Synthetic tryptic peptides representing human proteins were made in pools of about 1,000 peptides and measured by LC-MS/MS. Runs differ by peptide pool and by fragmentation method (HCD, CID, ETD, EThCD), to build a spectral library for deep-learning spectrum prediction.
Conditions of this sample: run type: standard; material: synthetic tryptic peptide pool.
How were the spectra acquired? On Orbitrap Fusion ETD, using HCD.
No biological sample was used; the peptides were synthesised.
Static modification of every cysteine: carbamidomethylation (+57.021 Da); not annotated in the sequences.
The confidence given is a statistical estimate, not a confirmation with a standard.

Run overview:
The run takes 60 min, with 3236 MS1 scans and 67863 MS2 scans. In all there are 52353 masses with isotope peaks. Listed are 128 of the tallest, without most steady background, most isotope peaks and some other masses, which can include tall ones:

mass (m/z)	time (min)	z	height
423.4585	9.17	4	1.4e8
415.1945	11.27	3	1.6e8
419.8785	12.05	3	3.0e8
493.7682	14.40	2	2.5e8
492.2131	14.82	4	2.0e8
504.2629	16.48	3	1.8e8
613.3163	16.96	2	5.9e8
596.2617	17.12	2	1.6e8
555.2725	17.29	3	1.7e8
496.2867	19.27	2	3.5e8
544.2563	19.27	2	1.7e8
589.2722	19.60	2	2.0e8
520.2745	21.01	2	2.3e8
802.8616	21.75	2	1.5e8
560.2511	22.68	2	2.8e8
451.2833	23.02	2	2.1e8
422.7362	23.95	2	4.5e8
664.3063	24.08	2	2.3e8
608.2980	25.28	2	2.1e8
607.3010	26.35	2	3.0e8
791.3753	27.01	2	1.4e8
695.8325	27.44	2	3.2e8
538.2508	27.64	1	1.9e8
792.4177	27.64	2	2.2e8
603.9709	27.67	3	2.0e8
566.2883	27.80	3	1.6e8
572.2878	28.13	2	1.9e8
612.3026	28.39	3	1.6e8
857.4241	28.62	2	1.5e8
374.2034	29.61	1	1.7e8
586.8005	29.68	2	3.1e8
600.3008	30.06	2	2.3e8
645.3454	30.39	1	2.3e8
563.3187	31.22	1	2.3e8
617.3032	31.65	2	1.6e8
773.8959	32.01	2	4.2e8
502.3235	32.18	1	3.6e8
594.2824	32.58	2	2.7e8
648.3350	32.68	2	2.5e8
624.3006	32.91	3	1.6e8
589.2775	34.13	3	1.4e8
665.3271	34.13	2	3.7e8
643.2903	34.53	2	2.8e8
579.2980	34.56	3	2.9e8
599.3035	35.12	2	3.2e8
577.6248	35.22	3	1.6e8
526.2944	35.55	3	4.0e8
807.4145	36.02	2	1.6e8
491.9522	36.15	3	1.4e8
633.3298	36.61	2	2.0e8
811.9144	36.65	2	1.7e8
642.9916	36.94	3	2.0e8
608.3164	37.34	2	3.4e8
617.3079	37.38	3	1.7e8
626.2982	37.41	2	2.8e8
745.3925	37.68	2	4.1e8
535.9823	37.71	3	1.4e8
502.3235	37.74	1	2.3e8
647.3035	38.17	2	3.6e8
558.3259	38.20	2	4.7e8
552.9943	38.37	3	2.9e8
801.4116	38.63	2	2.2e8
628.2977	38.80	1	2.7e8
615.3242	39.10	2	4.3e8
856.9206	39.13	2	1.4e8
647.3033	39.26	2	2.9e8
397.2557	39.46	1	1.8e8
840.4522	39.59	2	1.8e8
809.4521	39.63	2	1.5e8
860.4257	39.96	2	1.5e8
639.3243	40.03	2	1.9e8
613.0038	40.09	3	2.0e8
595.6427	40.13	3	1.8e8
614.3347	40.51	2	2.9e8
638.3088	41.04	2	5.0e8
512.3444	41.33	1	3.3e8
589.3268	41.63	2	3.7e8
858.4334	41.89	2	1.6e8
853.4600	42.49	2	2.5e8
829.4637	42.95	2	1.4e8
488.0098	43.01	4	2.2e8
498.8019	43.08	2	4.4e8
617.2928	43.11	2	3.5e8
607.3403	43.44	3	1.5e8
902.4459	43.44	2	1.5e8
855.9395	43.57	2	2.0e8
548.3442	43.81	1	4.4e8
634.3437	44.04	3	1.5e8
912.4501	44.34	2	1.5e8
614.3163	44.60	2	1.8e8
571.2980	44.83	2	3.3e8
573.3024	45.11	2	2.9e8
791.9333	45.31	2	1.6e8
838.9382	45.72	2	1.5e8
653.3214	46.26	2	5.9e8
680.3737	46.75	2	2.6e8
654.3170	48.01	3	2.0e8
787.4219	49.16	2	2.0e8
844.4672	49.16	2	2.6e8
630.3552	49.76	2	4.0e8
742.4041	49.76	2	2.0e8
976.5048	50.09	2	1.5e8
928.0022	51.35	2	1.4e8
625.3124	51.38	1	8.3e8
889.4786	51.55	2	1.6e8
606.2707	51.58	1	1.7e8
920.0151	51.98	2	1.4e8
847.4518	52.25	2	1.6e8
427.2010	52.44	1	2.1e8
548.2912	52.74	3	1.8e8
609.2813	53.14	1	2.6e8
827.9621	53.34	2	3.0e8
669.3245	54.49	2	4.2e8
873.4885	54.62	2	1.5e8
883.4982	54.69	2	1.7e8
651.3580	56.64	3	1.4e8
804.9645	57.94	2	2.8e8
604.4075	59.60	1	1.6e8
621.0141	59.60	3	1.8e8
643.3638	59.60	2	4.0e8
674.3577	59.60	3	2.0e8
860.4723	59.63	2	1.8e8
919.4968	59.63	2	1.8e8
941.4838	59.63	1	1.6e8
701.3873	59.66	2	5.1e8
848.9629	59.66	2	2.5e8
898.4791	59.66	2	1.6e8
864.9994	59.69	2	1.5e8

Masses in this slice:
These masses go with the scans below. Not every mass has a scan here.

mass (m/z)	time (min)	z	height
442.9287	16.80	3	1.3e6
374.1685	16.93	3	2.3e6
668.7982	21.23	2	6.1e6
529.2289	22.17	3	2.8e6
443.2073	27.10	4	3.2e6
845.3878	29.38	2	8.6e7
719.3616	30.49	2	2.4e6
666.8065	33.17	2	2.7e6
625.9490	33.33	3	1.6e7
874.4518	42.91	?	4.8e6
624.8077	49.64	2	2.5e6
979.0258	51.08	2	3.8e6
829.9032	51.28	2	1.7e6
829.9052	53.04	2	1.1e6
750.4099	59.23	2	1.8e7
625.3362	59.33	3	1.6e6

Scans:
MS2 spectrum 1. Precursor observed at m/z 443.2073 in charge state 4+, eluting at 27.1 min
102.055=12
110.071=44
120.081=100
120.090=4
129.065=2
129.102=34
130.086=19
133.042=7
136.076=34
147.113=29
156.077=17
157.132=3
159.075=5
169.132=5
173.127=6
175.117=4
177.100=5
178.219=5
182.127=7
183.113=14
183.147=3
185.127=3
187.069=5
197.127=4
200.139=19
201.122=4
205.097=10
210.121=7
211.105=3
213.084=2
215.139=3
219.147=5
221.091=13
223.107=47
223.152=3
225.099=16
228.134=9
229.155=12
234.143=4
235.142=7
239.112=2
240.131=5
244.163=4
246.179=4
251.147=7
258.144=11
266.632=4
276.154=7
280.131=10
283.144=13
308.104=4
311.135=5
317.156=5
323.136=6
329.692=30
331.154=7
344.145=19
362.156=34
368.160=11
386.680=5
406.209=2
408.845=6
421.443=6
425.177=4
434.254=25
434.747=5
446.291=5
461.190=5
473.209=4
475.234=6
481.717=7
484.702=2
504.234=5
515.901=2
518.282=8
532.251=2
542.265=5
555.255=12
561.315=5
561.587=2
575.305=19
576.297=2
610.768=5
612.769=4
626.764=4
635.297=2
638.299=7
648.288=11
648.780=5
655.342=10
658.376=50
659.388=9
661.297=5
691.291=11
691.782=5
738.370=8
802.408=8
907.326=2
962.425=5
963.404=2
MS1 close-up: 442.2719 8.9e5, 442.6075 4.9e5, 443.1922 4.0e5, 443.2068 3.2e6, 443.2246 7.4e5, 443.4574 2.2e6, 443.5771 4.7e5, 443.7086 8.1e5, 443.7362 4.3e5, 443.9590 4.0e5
Annotation: 147.11: y1 | 276.15: y2 | 518.28: y4 | 655.34: y5 | 802.41: y6 | 962.43: y7 | 481.72: y7(2+) | 555.26: y8(2+) | 648.29: y10(2+) | 515.90: y12(3+) | 561.59: y13(3+) | 421.44: y13(4+) | 225.10: b2 | 362.16: b3 | 475.23: b4 | 532.25: b5 | 266.63: b5(2+) | 661.30: b6 | 331.15: b6(2+) | 484.70: b8(2+) | 626.76: b10(2+) | 691.29: b11(2+) | 461.19: b11(3+) | 129.10: y1-H2O | 130.09: y1-NH3 | 258.14: y2-H2O | 638.30: y5-NH3 | 473.21: y7-NH3(2+) | 610.77: y9-H2O(2+) | 344.15: b3-H2O | 102.06: Imm-E | 110.07: Imm-H | 120.08: Imm-F | 133.04: Imm-C(cam) | 648.78: y10(2+) M+1 | 691.78: b11(2+) M+1
Call: SHHIGEFCFHEIEK (0.99)

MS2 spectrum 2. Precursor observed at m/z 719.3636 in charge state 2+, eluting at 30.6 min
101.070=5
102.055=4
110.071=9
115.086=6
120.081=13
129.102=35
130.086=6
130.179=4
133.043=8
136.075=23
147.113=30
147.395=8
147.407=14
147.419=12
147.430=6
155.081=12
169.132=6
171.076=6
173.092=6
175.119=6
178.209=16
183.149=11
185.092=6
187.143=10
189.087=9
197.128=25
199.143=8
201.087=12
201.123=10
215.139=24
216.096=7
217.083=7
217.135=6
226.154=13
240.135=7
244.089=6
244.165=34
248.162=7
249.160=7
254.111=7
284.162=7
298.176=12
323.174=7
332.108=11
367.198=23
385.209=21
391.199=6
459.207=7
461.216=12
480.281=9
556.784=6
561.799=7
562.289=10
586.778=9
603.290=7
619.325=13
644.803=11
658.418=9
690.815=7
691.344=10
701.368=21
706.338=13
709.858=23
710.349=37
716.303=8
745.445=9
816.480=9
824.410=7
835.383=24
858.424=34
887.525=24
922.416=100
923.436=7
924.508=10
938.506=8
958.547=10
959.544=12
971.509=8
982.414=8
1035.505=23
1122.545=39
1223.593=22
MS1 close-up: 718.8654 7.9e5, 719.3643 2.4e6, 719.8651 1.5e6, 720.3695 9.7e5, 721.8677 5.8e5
Annotation: 147.11: y1 | 244.17: y2 | 391.20: y3 | 619.33: y5 | 706.34: y6 | 835.38: y7 | 922.42: y8 | 1035.51: y9 | 1122.55: y10 | 1223.59: y11 | 215.14: b2 | 129.10: y1-H2O | 130.09: y1-NH3 | 226.15: y2-H2O | 858.42: y8-CH4SO | 971.51: y9-CH4SO | 603.29: y11-H2O(2+) | 197.13: b2-H2O | 298.18: b3-H2O | 385.21: b4-H2O | 187.14: a2 | 710.35: prec-H2O(2+) | 171.08: int. TS-H2O | 189.09: int. TS | 201.12: int. SI | 217.08: int. SE | 102.06: Imm-E
Call: LTTSISESLDM[Oxidation]PK (0.99)

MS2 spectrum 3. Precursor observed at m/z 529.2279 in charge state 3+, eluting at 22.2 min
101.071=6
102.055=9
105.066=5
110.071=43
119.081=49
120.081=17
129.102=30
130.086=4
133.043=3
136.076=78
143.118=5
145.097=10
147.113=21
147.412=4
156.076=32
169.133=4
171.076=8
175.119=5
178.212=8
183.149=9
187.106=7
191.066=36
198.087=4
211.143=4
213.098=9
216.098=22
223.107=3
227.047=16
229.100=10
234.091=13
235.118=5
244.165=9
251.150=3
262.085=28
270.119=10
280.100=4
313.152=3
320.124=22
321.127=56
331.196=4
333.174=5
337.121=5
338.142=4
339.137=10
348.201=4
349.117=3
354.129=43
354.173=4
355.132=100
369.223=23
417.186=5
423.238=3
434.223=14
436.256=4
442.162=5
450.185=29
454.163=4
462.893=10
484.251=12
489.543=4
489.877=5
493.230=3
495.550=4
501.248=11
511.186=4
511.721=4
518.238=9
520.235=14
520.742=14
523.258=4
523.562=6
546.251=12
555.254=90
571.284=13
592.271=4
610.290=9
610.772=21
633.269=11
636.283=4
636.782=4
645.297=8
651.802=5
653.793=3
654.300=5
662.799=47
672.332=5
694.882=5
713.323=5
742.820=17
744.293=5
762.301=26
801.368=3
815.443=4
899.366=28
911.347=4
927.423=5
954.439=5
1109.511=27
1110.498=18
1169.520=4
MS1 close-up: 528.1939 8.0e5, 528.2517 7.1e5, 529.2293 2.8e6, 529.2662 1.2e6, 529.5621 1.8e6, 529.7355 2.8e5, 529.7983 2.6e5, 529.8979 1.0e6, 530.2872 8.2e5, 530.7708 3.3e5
Annotation: 156.08: y1 | 213.10: y2 | 270.12: y3 | 417.19: y4 | 518.24: y5 | 633.27: y6 | 762.30: y7 | 899.37: y8 | 450.19: y8(2+) | 1109.51: y10 | 555.25: y10(2+) | 662.80: y12(2+) | 742.82: y13(2+) | 495.55: y13(3+) | 262.09: b2 | 349.12: b3 | 744.29: y7-H2O | 546.25: y10-H2O(2+) | 610.77: y11-NH3(2+) | 653.79: y12-H2O(2+) | 234.09: a2 | 321.13: a3 | 183.15: int. PL-CO | 198.09: int. SQ-H2O | 211.14: int. PL | 216.10: int. SQ | 251.15: int. LH | 313.15: int. SQP | 348.20: int. PLH | 592.27: int. PLHED | 101.07: Imm-Q | 102.06: Imm-E | 110.07: Imm-H | 120.08: Imm-F | 133.04: Imm-C(cam) | 654.30: y12-H2O(2+) M+1 | 1110.50: y10 M+1
Call: TCSQPLHEDTFGGH (0.99)

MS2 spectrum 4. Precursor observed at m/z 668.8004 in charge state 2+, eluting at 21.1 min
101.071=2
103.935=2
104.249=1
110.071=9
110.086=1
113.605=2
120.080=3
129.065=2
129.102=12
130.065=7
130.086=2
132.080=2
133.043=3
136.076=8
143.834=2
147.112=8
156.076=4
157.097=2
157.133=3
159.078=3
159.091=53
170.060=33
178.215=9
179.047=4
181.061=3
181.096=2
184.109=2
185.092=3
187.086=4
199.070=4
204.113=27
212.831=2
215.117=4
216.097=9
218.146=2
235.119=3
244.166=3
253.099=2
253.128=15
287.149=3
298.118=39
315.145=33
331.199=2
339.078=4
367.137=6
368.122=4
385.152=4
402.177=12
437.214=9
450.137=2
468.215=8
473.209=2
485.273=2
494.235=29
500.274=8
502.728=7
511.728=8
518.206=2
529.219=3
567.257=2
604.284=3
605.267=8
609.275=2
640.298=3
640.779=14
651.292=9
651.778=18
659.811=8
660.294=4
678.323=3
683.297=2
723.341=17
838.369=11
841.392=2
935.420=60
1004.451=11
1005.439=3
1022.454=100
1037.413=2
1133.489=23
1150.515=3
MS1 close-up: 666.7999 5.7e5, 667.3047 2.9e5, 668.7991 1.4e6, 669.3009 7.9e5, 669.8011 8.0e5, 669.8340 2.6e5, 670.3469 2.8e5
Annotation: 156.08: y1 | 253.13: y2 | 437.21: y4 | 494.24: y5 | 723.34: y7 | 838.37: y8 | 935.42: y9 | 468.22: y9(2+) | 1022.45: y10 | 511.73: y10(2+) | 1150.52: y11 | 315.15: b2 | 402.18: b3 | 235.12: y2-H2O | 604.28: y6-H2O | 605.27: y6-NH3 | 1004.45: y10-H2O | 502.73: y10-H2O(2+) | 1133.49: y11-NH3 | 298.12: b2-NH3 | 385.15: b3-NH3 | 287.15: a2 | 157.10: int. SP-CO | 185.09: int. SP | 216.10: int. QS | 101.07: Imm-Q | 110.07: Imm-H | 159.09: Imm-W | 1005.44: y10-H2O M+1
Call: WQSPDTQGPSPH (0.99)

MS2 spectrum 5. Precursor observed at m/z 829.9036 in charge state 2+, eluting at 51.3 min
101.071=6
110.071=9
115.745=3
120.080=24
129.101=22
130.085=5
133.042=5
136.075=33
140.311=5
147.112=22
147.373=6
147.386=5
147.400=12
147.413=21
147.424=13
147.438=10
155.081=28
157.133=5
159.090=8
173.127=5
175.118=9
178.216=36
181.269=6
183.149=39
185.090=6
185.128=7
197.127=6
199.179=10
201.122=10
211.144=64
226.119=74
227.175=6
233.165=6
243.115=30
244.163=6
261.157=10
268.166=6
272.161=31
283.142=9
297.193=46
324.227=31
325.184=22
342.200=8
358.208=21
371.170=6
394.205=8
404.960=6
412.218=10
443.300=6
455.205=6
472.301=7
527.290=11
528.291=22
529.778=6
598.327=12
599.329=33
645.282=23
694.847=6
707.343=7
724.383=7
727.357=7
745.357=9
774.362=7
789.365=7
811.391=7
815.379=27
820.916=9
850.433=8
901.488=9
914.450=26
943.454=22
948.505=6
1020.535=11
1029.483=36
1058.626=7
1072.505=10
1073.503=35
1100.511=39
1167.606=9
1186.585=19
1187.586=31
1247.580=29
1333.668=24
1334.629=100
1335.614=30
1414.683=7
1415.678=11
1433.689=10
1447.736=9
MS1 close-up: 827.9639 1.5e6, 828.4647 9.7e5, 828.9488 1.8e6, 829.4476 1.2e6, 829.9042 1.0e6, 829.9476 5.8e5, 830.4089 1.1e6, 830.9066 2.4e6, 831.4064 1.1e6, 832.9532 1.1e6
Annotation: 175.12: y1 | 645.28: y4 | 815.38: y6 | 914.45: y7 | 1029.48: y8 | 1100.51: y9 | 1247.58: y10 | 1334.63: y11 | 1433.69: y12 | 155.08: b2 | 226.12: b3 | 325.18: b4 | 412.22: b5 | 745.36: b8 | 1415.68: y12-H2O | 394.21: b5-H2O | 727.36: b8-H2O | 297.19: a4 | 820.92: prec-H2O(2+) | 120.08: Imm-F | 133.04: Imm-C(cam) | 136.08: Imm-Y | 1335.61: y11 M+1
Call: PGAVSFADVAVYFCR (0.99)

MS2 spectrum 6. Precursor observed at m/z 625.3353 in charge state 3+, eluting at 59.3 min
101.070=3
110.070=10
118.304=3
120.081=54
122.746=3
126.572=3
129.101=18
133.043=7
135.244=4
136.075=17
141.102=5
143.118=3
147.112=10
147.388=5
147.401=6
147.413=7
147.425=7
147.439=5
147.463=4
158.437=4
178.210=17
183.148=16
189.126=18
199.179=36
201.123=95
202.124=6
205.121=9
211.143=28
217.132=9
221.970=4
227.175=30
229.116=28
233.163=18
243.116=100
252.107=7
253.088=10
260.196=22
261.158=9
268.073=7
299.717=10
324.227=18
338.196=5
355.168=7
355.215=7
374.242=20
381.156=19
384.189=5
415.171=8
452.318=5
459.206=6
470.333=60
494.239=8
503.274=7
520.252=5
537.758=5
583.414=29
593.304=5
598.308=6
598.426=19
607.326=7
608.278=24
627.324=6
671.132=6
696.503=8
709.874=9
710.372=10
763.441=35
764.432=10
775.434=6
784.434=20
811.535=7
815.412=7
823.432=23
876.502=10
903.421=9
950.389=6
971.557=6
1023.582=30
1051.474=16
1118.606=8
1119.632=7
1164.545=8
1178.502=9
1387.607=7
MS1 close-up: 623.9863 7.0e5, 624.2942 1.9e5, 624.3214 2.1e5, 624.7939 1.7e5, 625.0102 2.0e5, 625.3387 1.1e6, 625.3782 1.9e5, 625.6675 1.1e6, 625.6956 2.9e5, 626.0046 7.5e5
Annotation: 147.11: y1 | 260.20: y2 | 470.33: y4 | 583.41: y5 | 696.50: y6 | 811.54: y7 | 971.56: y8 | 1118.61: y9 | 709.87: y11(2+) | 823.43: y13(2+) | 229.12: b2 | 593.30: b5 | 903.42: b7 | 1178.50: b9 | 129.10: y1-H2O | 452.32: y4-H2O | 1387.61: b11-NH3 | 201.12: a2 | 324.23: int. LLP | 415.17: int. NHY | 110.07: Imm-H | 120.08: Imm-F | 133.04: Imm-C(cam) | 136.08: Imm-Y | 202.12: a2 M+1 | 710.37: y11(2+) M+1
Call: DLINHYFCDLLPLLK (0.99)

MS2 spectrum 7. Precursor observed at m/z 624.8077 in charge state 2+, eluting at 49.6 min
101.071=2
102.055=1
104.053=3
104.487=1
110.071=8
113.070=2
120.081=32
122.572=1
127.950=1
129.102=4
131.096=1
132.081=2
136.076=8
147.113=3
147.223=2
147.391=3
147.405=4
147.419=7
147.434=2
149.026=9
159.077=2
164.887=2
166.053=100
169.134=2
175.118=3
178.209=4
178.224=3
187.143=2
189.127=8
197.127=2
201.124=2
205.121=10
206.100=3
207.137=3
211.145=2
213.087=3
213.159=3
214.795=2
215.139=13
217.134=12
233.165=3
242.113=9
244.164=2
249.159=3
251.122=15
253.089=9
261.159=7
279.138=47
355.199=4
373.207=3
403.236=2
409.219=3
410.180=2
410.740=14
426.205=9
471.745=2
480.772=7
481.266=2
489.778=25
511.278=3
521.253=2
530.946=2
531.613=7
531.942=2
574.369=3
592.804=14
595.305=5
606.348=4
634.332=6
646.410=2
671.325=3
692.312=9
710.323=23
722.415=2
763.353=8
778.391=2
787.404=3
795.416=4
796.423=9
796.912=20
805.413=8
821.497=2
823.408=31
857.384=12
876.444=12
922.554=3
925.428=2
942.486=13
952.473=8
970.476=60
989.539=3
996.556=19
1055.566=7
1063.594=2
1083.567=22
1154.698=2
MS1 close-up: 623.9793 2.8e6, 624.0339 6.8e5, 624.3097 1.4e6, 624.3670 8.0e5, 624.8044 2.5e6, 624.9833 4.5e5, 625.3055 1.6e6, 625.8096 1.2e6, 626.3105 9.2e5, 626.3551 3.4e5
Annotation: 166.05: y1 | 279.14: y2 | 426.21: y3 | 409.22: b4 | 710.32: b6 | 823.41: b7 | 970.48: b8 | 1083.57: b9 | 102.06: y1-CH4SO | 215.14: y2-CH4SO | 692.31: b6-H2O | 952.47: b8-H2O | 244.16: a3 | 795.42: a7 | 942.49: a8 | 1055.57: a9 | 592.80: prec-CH4SO(2+) | 159.08: int. GT | 233.17: int. IF-CO | 261.16: int. IF | 104.05: Imm-M | 110.07: Imm-H | 120.08: Imm-F
Call: LGTHWDIFLM[Oxidation] (0.98)

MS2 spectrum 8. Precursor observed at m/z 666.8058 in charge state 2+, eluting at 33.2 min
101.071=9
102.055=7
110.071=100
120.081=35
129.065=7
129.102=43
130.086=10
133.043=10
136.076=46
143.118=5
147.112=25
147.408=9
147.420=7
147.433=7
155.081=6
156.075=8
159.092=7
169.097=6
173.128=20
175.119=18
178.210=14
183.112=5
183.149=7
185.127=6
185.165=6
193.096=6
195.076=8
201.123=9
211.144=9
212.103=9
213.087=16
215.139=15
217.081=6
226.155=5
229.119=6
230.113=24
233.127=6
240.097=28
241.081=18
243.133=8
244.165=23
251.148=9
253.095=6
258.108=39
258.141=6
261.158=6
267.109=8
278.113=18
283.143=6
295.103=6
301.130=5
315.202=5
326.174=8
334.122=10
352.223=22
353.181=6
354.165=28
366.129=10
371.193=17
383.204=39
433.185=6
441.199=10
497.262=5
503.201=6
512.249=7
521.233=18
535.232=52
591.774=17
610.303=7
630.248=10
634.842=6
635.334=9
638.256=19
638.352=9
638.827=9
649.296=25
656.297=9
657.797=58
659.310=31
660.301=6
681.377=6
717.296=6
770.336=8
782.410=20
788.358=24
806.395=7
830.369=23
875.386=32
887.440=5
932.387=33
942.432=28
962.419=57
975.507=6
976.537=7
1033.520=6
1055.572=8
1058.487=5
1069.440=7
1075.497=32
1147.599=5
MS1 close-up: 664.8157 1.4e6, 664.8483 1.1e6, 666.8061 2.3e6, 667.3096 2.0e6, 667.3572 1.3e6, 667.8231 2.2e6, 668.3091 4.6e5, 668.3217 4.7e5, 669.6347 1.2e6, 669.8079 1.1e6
Annotation: 383.20: y3 | 512.25: y4 | 659.31: y5 | 788.36: y6 | 875.39: y7 | 962.42: y8 | 1075.50: y9 | 258.11: b2 | 371.19: b3 | 229.12: y2-NH3 | 770.34: y6-H2O | 1058.49: y9-NH3 | 240.10: b2-H2O | 241.08: b2-NH3 | 353.18: b3-H2O | 354.17: b3-NH3 | 441.20: b4-NH3 | 656.30: b6-H2O | 932.39: b8-H2O | 535.23: b9-H2O(2+) | 591.77: b10-H2O(2+) | 101.07: a1 | 230.11: a2 | 657.80: prec-H2O(2+) | 173.13: int. LS-CO | 183.11: int. LS-H2O | 201.12: int. LS | 215.14: int. EL-CO | 217.08: int. SE | 243.13: int. EL | 251.15: int. HL | 267.11: int. EH | 102.06: Imm-E | 110.07: Imm-H | 120.08: Imm-F
Call: QELSSEFEHLN (0.99)

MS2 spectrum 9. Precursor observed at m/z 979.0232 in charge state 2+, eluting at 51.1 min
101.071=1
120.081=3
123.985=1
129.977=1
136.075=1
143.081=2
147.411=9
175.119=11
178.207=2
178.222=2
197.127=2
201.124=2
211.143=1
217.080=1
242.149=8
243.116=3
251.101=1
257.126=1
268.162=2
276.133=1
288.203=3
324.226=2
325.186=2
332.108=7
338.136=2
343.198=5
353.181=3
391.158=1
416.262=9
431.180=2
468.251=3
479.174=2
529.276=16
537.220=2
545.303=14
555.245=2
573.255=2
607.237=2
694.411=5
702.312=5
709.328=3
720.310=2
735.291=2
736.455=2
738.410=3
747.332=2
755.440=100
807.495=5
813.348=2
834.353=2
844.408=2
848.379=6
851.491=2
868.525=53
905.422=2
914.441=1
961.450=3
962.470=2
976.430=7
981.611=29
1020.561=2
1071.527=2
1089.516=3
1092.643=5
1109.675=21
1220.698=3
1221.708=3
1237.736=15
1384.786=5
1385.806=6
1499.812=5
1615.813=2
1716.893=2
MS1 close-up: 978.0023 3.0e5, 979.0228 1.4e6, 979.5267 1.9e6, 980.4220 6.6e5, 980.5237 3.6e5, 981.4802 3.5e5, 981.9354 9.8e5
Annotation: 175.12: y1 | 288.20: y2 | 416.26: y3 | 545.30: y4 | 755.44: y6 | 868.53: y7 | 981.61: y8 | 1109.68: y9 | 1237.74: y10 | 1384.79: y11 | 1499.81: y12 | 143.08: b2 | 242.15: b3 | 343.20: b4 | 573.26: b6 | 720.31: b7 | 848.38: b8 | 976.43: b9 | 1089.52: b10 | 738.41: y6-NH3 | 851.49: y7-NH3 | 1092.64: y9-NH3 | 1220.70: y10-NH3 | 325.19: b4-H2O | 555.25: b6-H2O | 702.31: b7-H2O | 1071.53: b10-H2O | 201.12: int. VT | 211.14: int. LP | 217.08: int. TD | 257.13: int. QQ | 276.13: int. FQ | 324.23: int. ILP | 332.11: int. TDD | 391.16: int. DFQ | 431.18: int. VTDD | 468.25: int. PIEQ | 479.17: int. TDDF | 101.07: Imm-Q | 120.08: Imm-F | 1221.71: y10-NH3 M+1 | 1385.81: y11 M+1
Call: AAVTDDFQQILPIEQLR (0.99)

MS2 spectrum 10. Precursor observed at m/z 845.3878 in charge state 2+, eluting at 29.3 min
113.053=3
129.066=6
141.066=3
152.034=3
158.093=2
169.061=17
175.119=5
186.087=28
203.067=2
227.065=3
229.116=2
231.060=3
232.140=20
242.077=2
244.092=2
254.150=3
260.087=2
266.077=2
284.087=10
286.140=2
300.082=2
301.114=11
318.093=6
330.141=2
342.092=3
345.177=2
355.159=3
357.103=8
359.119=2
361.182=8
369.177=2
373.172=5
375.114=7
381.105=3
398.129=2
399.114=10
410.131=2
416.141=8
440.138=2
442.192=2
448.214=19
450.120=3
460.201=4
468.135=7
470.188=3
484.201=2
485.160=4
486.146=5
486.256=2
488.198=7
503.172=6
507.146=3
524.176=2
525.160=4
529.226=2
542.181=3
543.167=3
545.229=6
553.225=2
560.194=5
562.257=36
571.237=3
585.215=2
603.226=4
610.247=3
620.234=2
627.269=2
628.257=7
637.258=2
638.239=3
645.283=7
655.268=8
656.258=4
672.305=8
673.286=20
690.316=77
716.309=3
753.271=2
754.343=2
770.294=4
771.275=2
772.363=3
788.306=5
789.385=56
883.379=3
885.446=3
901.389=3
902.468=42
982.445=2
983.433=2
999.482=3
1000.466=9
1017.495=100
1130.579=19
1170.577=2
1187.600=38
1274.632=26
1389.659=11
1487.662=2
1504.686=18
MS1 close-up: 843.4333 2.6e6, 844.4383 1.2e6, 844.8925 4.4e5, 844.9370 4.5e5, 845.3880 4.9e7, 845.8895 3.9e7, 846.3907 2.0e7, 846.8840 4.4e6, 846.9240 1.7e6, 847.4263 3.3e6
Annotation: 175.12: y1 | 232.14: y2 | 361.18: y3 | 448.21: y4 | 562.26: y5 | 690.32: y6 | 789.39: y7 | 902.47: y8 | 1017.50: y9 | 1130.58: y10 | 1187.60: y11 | 1274.63: y12 | 1389.66: y13 | 1504.69: y14 | 186.09: b2 | 301.11: b3 | 416.14: b4 | 503.17: b5 | 560.19: b6 | 788.31: b8 | 901.39: b9 | 1000.47: b10 | 545.23: y5-NH3 | 672.31: y6-H2O | 772.36: y7-NH3 | 885.45: y8-NH3 | 999.48: y9-H2O | 1170.58: y11-NH3 | 1487.66: y14-NH3 | 169.06: b2-NH3 | 284.09: b3-NH3 | 398.13: b4-H2O | 399.11: b4-NH3 | 485.16: b5-H2O | 486.15: b5-NH3 | 542.18: b6-H2O | 543.17: b6-NH3 | 655.27: b7-H2O | 656.26: b7-NH3 | 770.29: b8-H2O | 771.28: b8-NH3 | 883.38: b9-H2O | 982.45: b10-H2O | 983.43: b10-NH3 | 158.09: a2 | 203.07: int. DS | 229.12: int. ID | 231.06: int. DD | 242.08: int. DSG-H2O | 244.09: int. QD | 260.09: int. DSG | 286.14: int. GID | 300.08: int. DDS-H2O | 318.09: int. DDS | 330.14: int. QNS | 359.12: int. QDD | 373.17: int. DSGI | 375.11: int. DDSG
Call: GQDDSGIDLVQNSEGR (0.99)

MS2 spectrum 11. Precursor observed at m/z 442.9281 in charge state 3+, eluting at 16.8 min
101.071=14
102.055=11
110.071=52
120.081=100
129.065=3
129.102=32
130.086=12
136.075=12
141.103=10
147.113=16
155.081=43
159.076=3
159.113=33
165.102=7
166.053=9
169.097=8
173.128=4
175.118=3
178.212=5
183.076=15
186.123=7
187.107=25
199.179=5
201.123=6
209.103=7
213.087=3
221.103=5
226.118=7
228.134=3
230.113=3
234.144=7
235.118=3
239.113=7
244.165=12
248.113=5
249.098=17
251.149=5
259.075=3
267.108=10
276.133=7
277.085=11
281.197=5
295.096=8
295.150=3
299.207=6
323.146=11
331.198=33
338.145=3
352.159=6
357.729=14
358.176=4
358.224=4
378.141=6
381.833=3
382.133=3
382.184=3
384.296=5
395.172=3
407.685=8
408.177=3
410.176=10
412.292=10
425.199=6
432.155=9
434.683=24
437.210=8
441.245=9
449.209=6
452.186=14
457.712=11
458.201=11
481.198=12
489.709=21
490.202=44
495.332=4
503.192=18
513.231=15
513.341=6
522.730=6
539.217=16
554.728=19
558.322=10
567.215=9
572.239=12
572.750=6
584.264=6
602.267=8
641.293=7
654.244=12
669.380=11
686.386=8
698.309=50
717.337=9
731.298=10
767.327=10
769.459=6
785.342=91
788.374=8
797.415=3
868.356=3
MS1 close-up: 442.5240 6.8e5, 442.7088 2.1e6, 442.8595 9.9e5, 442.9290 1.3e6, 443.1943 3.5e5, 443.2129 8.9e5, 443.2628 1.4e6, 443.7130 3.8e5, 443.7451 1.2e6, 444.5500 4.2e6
Annotation: -
Call: unidentified

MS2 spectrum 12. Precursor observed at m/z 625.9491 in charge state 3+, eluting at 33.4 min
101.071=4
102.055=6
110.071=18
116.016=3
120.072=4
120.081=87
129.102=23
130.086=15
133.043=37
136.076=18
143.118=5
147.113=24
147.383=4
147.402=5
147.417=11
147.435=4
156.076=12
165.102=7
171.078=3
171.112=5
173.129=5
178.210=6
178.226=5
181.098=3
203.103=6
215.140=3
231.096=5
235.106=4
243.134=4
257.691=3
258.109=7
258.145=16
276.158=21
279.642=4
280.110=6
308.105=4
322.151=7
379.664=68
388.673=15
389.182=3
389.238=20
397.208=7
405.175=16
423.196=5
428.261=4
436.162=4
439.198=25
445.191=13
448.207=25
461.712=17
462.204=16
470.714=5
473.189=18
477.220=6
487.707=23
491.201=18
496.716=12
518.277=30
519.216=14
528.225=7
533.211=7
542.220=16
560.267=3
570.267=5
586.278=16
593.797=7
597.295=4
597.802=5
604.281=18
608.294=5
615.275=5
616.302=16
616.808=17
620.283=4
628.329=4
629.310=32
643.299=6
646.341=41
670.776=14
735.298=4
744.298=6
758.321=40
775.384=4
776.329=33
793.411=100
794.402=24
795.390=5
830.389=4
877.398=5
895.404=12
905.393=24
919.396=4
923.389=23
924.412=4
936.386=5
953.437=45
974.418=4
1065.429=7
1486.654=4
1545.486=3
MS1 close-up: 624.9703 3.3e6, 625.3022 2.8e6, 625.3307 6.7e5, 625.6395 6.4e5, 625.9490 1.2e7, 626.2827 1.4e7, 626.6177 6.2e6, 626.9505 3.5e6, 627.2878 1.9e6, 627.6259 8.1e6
Annotation: 147.11: y1 | 276.16: y2 | 389.24: y3 | 518.28: y4 | 646.34: y5 | 793.41: y6 | 397.21: y6(2+) | 953.44: y7 | 477.22: y7(2+) | 830.39: y13(2+) | 491.20: b4 | 604.28: b5 | 776.33: b7 | 388.67: b7(2+) | 923.39: b8 | 462.20: b8(2+) | 542.22: b9(2+) | 744.30: b12(2+) | 129.10: y1-H2O | 130.09: y1-NH3 | 258.15: y2-H2O | 628.33: y5-H2O | 629.31: y5-NH3 | 775.38: y6-H2O | 473.19: b4-H2O | 586.28: b5-H2O | 643.30: b6-H2O | 322.15: b6-H2O(2+) | 758.32: b7-H2O | 379.66: b7-H2O(2+) | 905.39: b8-H2O | 1065.43: b9-H2O | 533.21: b9-H2O(2+) | 670.78: b11-H2O(2+) | 735.30: b12-H2O(2+) | 102.06: a1 | 895.40: a8 | 620.28: prec-NH3(3+) | 143.12: int. IG-CO | 171.11: int. IG | 215.14: int. EI-CO | 243.13: int. EI | 258.11: int. QE | 280.11: int. FC-CO | 308.11: int. FC | 405.18: int. FQE | 423.20: int. HIGD | 436.16: int. CFQ | 101.07: Imm-Q | 110.07: Imm-H | 120.08: Imm-F | 133.04: Imm-C(cam) | 389.18: b7(2+) M+1 | 794.40: y6 M+1
Call: ESHHIGDFCFQEIEK (0.99)

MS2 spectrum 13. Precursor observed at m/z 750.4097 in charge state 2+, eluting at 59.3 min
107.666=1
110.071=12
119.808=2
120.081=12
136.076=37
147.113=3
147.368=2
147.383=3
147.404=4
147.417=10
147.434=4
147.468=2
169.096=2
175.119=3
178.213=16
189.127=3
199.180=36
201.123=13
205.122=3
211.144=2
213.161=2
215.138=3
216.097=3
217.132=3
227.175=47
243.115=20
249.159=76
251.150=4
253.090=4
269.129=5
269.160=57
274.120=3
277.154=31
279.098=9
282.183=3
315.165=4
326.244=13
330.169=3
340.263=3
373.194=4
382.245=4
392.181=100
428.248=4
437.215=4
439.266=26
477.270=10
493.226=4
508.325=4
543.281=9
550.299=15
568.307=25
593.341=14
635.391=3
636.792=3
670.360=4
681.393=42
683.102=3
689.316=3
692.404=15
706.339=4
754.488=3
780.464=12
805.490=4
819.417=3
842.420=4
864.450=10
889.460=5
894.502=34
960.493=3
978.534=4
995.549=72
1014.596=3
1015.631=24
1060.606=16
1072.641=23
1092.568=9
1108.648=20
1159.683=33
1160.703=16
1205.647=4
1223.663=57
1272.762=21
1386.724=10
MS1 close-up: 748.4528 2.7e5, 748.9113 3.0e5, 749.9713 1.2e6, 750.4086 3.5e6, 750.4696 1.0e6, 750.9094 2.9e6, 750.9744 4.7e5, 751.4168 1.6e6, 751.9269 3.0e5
Annotation: 269.16: y2 | 382.25: y3 | 439.27: y4 | 568.31: y5 | 681.39: y6 | 780.46: y7 | 894.50: y8 | 995.55: y9 | 1223.66: y11 | 1386.72: y12 | 277.15: b2 | 392.18: b3 | 819.42: b7 | 251.15: y2-H2O | 550.30: y5-H2O | 978.53: y9-NH3 | 1205.65: y11-H2O | 249.16: a2 | 213.16: int. VL | 215.14: int. IT | 216.10: int. TN | 279.10: int. YD | 315.17: int. TNV | 330.17: int. DIT | 428.25: int. ITNV | 437.22: int. EGIH | 493.23: int. YDIT | 110.07: Imm-H | 136.08: Imm-Y
Call: IYDITNVLEGIHL (0.99)

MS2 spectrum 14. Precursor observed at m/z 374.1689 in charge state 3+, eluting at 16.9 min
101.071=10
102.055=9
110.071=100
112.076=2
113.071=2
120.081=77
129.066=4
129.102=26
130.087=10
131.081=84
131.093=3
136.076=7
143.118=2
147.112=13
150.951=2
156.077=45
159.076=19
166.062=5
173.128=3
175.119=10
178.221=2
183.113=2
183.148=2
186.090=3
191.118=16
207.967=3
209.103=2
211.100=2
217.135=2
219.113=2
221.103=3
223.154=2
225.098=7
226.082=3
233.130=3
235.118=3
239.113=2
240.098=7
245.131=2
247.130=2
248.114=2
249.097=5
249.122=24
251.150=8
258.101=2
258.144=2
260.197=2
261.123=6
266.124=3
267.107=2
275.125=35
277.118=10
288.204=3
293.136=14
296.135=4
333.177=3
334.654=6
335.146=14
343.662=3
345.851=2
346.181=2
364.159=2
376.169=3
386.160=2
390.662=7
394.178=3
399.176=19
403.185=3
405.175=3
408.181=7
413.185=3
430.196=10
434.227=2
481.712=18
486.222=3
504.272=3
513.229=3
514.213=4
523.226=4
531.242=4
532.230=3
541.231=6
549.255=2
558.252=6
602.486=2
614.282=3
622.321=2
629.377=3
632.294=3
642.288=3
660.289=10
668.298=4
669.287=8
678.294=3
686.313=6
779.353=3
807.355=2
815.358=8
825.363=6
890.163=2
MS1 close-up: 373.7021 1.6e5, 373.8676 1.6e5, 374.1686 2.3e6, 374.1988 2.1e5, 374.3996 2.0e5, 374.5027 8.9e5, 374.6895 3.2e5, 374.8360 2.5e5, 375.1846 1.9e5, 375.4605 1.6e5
Annotation: 156.08: y1 | 293.14: y2 | 430.20: y3 | 558.25: y4 | 686.31: y5 | 343.66: y5(2+) | 815.36: y6 | 408.18: y6(2+) | 481.71: y7(2+) | 159.08: b2 | 275.13: y2-H2O | 541.23: y4-NH3 | 669.29: y5-NH3 | 335.15: y5-NH3(2+) | 399.18: y6-H2O(2+) | 131.08: a2 | 191.12: int. AF-CO | 219.11: int. AF | 249.12: int. FE-CO | 266.12: int. QH | 277.12: int. FE | 394.18: int. QQH | 403.19: int. QHH | 405.18: int. FEQ | 523.23: int. EQQH | 531.24: int. QQHH | 101.07: Imm-Q | 102.06: Imm-E | 110.07: Imm-H | 120.08: Imm-F
Call: SAFEQQHHH (0.99)

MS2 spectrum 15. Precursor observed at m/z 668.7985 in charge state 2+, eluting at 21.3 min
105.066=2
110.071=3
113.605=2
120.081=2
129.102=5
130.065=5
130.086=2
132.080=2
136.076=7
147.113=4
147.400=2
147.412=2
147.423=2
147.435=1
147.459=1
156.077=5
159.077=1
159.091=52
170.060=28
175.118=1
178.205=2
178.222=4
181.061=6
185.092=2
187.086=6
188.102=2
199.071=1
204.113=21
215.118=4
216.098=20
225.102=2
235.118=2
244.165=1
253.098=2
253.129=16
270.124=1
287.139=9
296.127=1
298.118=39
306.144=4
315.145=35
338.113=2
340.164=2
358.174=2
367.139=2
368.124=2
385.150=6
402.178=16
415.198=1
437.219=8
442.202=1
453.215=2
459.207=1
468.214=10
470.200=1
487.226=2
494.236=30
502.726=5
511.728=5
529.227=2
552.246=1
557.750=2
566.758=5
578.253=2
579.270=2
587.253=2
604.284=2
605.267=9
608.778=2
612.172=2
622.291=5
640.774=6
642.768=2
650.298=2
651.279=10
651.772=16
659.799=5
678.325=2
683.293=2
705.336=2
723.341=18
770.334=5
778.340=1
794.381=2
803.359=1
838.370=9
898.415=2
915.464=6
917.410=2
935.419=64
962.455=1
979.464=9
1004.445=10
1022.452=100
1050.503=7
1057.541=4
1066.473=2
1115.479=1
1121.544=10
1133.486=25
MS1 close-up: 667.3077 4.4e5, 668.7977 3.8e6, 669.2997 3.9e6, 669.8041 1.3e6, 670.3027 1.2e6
The same precursor as scan 4 and at about the same time. The peaks in common include that scan's y4, y5, y7, y8, y9, y9(2+), y10 and y10(2+).
Annotation: 156.08: y1 | 253.13: y2 | 340.16: y3 | 437.22: y4 | 494.24: y5 | 622.29: y6 | 723.34: y7 | 838.37: y8 | 935.42: y9 | 468.21: y9(2+) | 1022.45: y10 | 511.73: y10(2+) | 315.15: b2 | 402.18: b3 | 235.12: y2-H2O | 604.28: y6-H2O | 605.27: y6-NH3 | 705.34: y7-H2O | 917.41: y9-H2O | 459.21: y9-H2O(2+) | 1004.45: y10-H2O | 502.73: y10-H2O(2+) | 1133.49: y11-NH3 | 566.76: y11-H2O(2+) | 298.12: b2-NH3 | 385.15: b3-NH3 | 659.80: prec-H2O(2+) | 185.09: int. SP | 188.10: int. QS-CO | 216.10: int. QS | 287.14: int. TQG | 110.07: Imm-H | 159.09: Imm-W
Call: WQSPDTQGPSPH (0.99)

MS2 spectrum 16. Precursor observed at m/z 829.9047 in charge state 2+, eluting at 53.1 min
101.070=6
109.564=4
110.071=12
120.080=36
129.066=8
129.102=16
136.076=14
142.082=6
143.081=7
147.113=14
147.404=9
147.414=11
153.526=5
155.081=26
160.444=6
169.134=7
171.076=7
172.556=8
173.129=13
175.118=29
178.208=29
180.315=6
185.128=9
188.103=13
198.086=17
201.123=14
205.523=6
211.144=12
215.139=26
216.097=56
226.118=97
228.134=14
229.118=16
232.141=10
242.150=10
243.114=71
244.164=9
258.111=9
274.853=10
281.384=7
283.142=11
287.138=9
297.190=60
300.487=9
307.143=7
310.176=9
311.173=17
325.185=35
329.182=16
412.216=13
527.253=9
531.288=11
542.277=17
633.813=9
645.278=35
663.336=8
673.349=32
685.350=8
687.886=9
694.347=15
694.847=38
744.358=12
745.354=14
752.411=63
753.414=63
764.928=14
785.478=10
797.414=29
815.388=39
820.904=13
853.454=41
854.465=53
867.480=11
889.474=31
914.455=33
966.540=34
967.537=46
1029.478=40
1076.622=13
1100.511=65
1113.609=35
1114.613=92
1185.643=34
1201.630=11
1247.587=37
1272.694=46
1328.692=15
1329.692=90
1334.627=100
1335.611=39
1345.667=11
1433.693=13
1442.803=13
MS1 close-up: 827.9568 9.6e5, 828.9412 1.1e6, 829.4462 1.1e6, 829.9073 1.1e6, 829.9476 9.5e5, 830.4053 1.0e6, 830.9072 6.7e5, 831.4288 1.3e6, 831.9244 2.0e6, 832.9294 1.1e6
The same precursor as scan 5, but 2 min later. Recurring here: that scan's y4, y6, y7, y8, y9, y10, y11 and y12.
Annotation: 175.12: y1 | 645.28: y4 | 744.36: y5 | 815.39: y6 | 914.46: y7 | 1029.48: y8 | 1100.51: y9 | 1247.59: y10 | 1334.63: y11 | 1433.69: y12 | 155.08: b2 | 226.12: b3 | 325.19: b4 | 412.22: b5 | 745.35: b8 | 297.19: a4 | 820.90: prec-H2O(2+) | 228.13: int. GAV | 120.08: Imm-F | 136.08: Imm-Y | 1335.61: y11 M+1
Call: PGAVSFADVAVYFCR (0.99)

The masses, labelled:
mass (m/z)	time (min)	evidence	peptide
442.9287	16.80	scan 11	unknown
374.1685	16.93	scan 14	SAFEQQHHH
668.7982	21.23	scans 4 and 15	WQSPDTQGPSPH
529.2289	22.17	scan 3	TCSQPLHEDTFGGH
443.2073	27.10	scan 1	SHHIGEFCFHEIEK
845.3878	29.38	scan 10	GQDDSGIDLVQNSEGR
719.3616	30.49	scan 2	LTTSISESLDM[Oxidation]PK
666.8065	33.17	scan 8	QELSSEFEHLN
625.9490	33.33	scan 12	ESHHIGDFCFQEIEK
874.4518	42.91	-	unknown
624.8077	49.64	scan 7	LGTHWDIFLM[Oxidation]
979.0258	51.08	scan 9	AAVTDDFQQILPIEQLR
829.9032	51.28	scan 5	PGAVSFADVAVYFCR
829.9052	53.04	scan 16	PGAVSFADVAVYFCR
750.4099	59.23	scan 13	IYDITNVLEGIHL
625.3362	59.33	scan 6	DLINHYFCDLLPLLK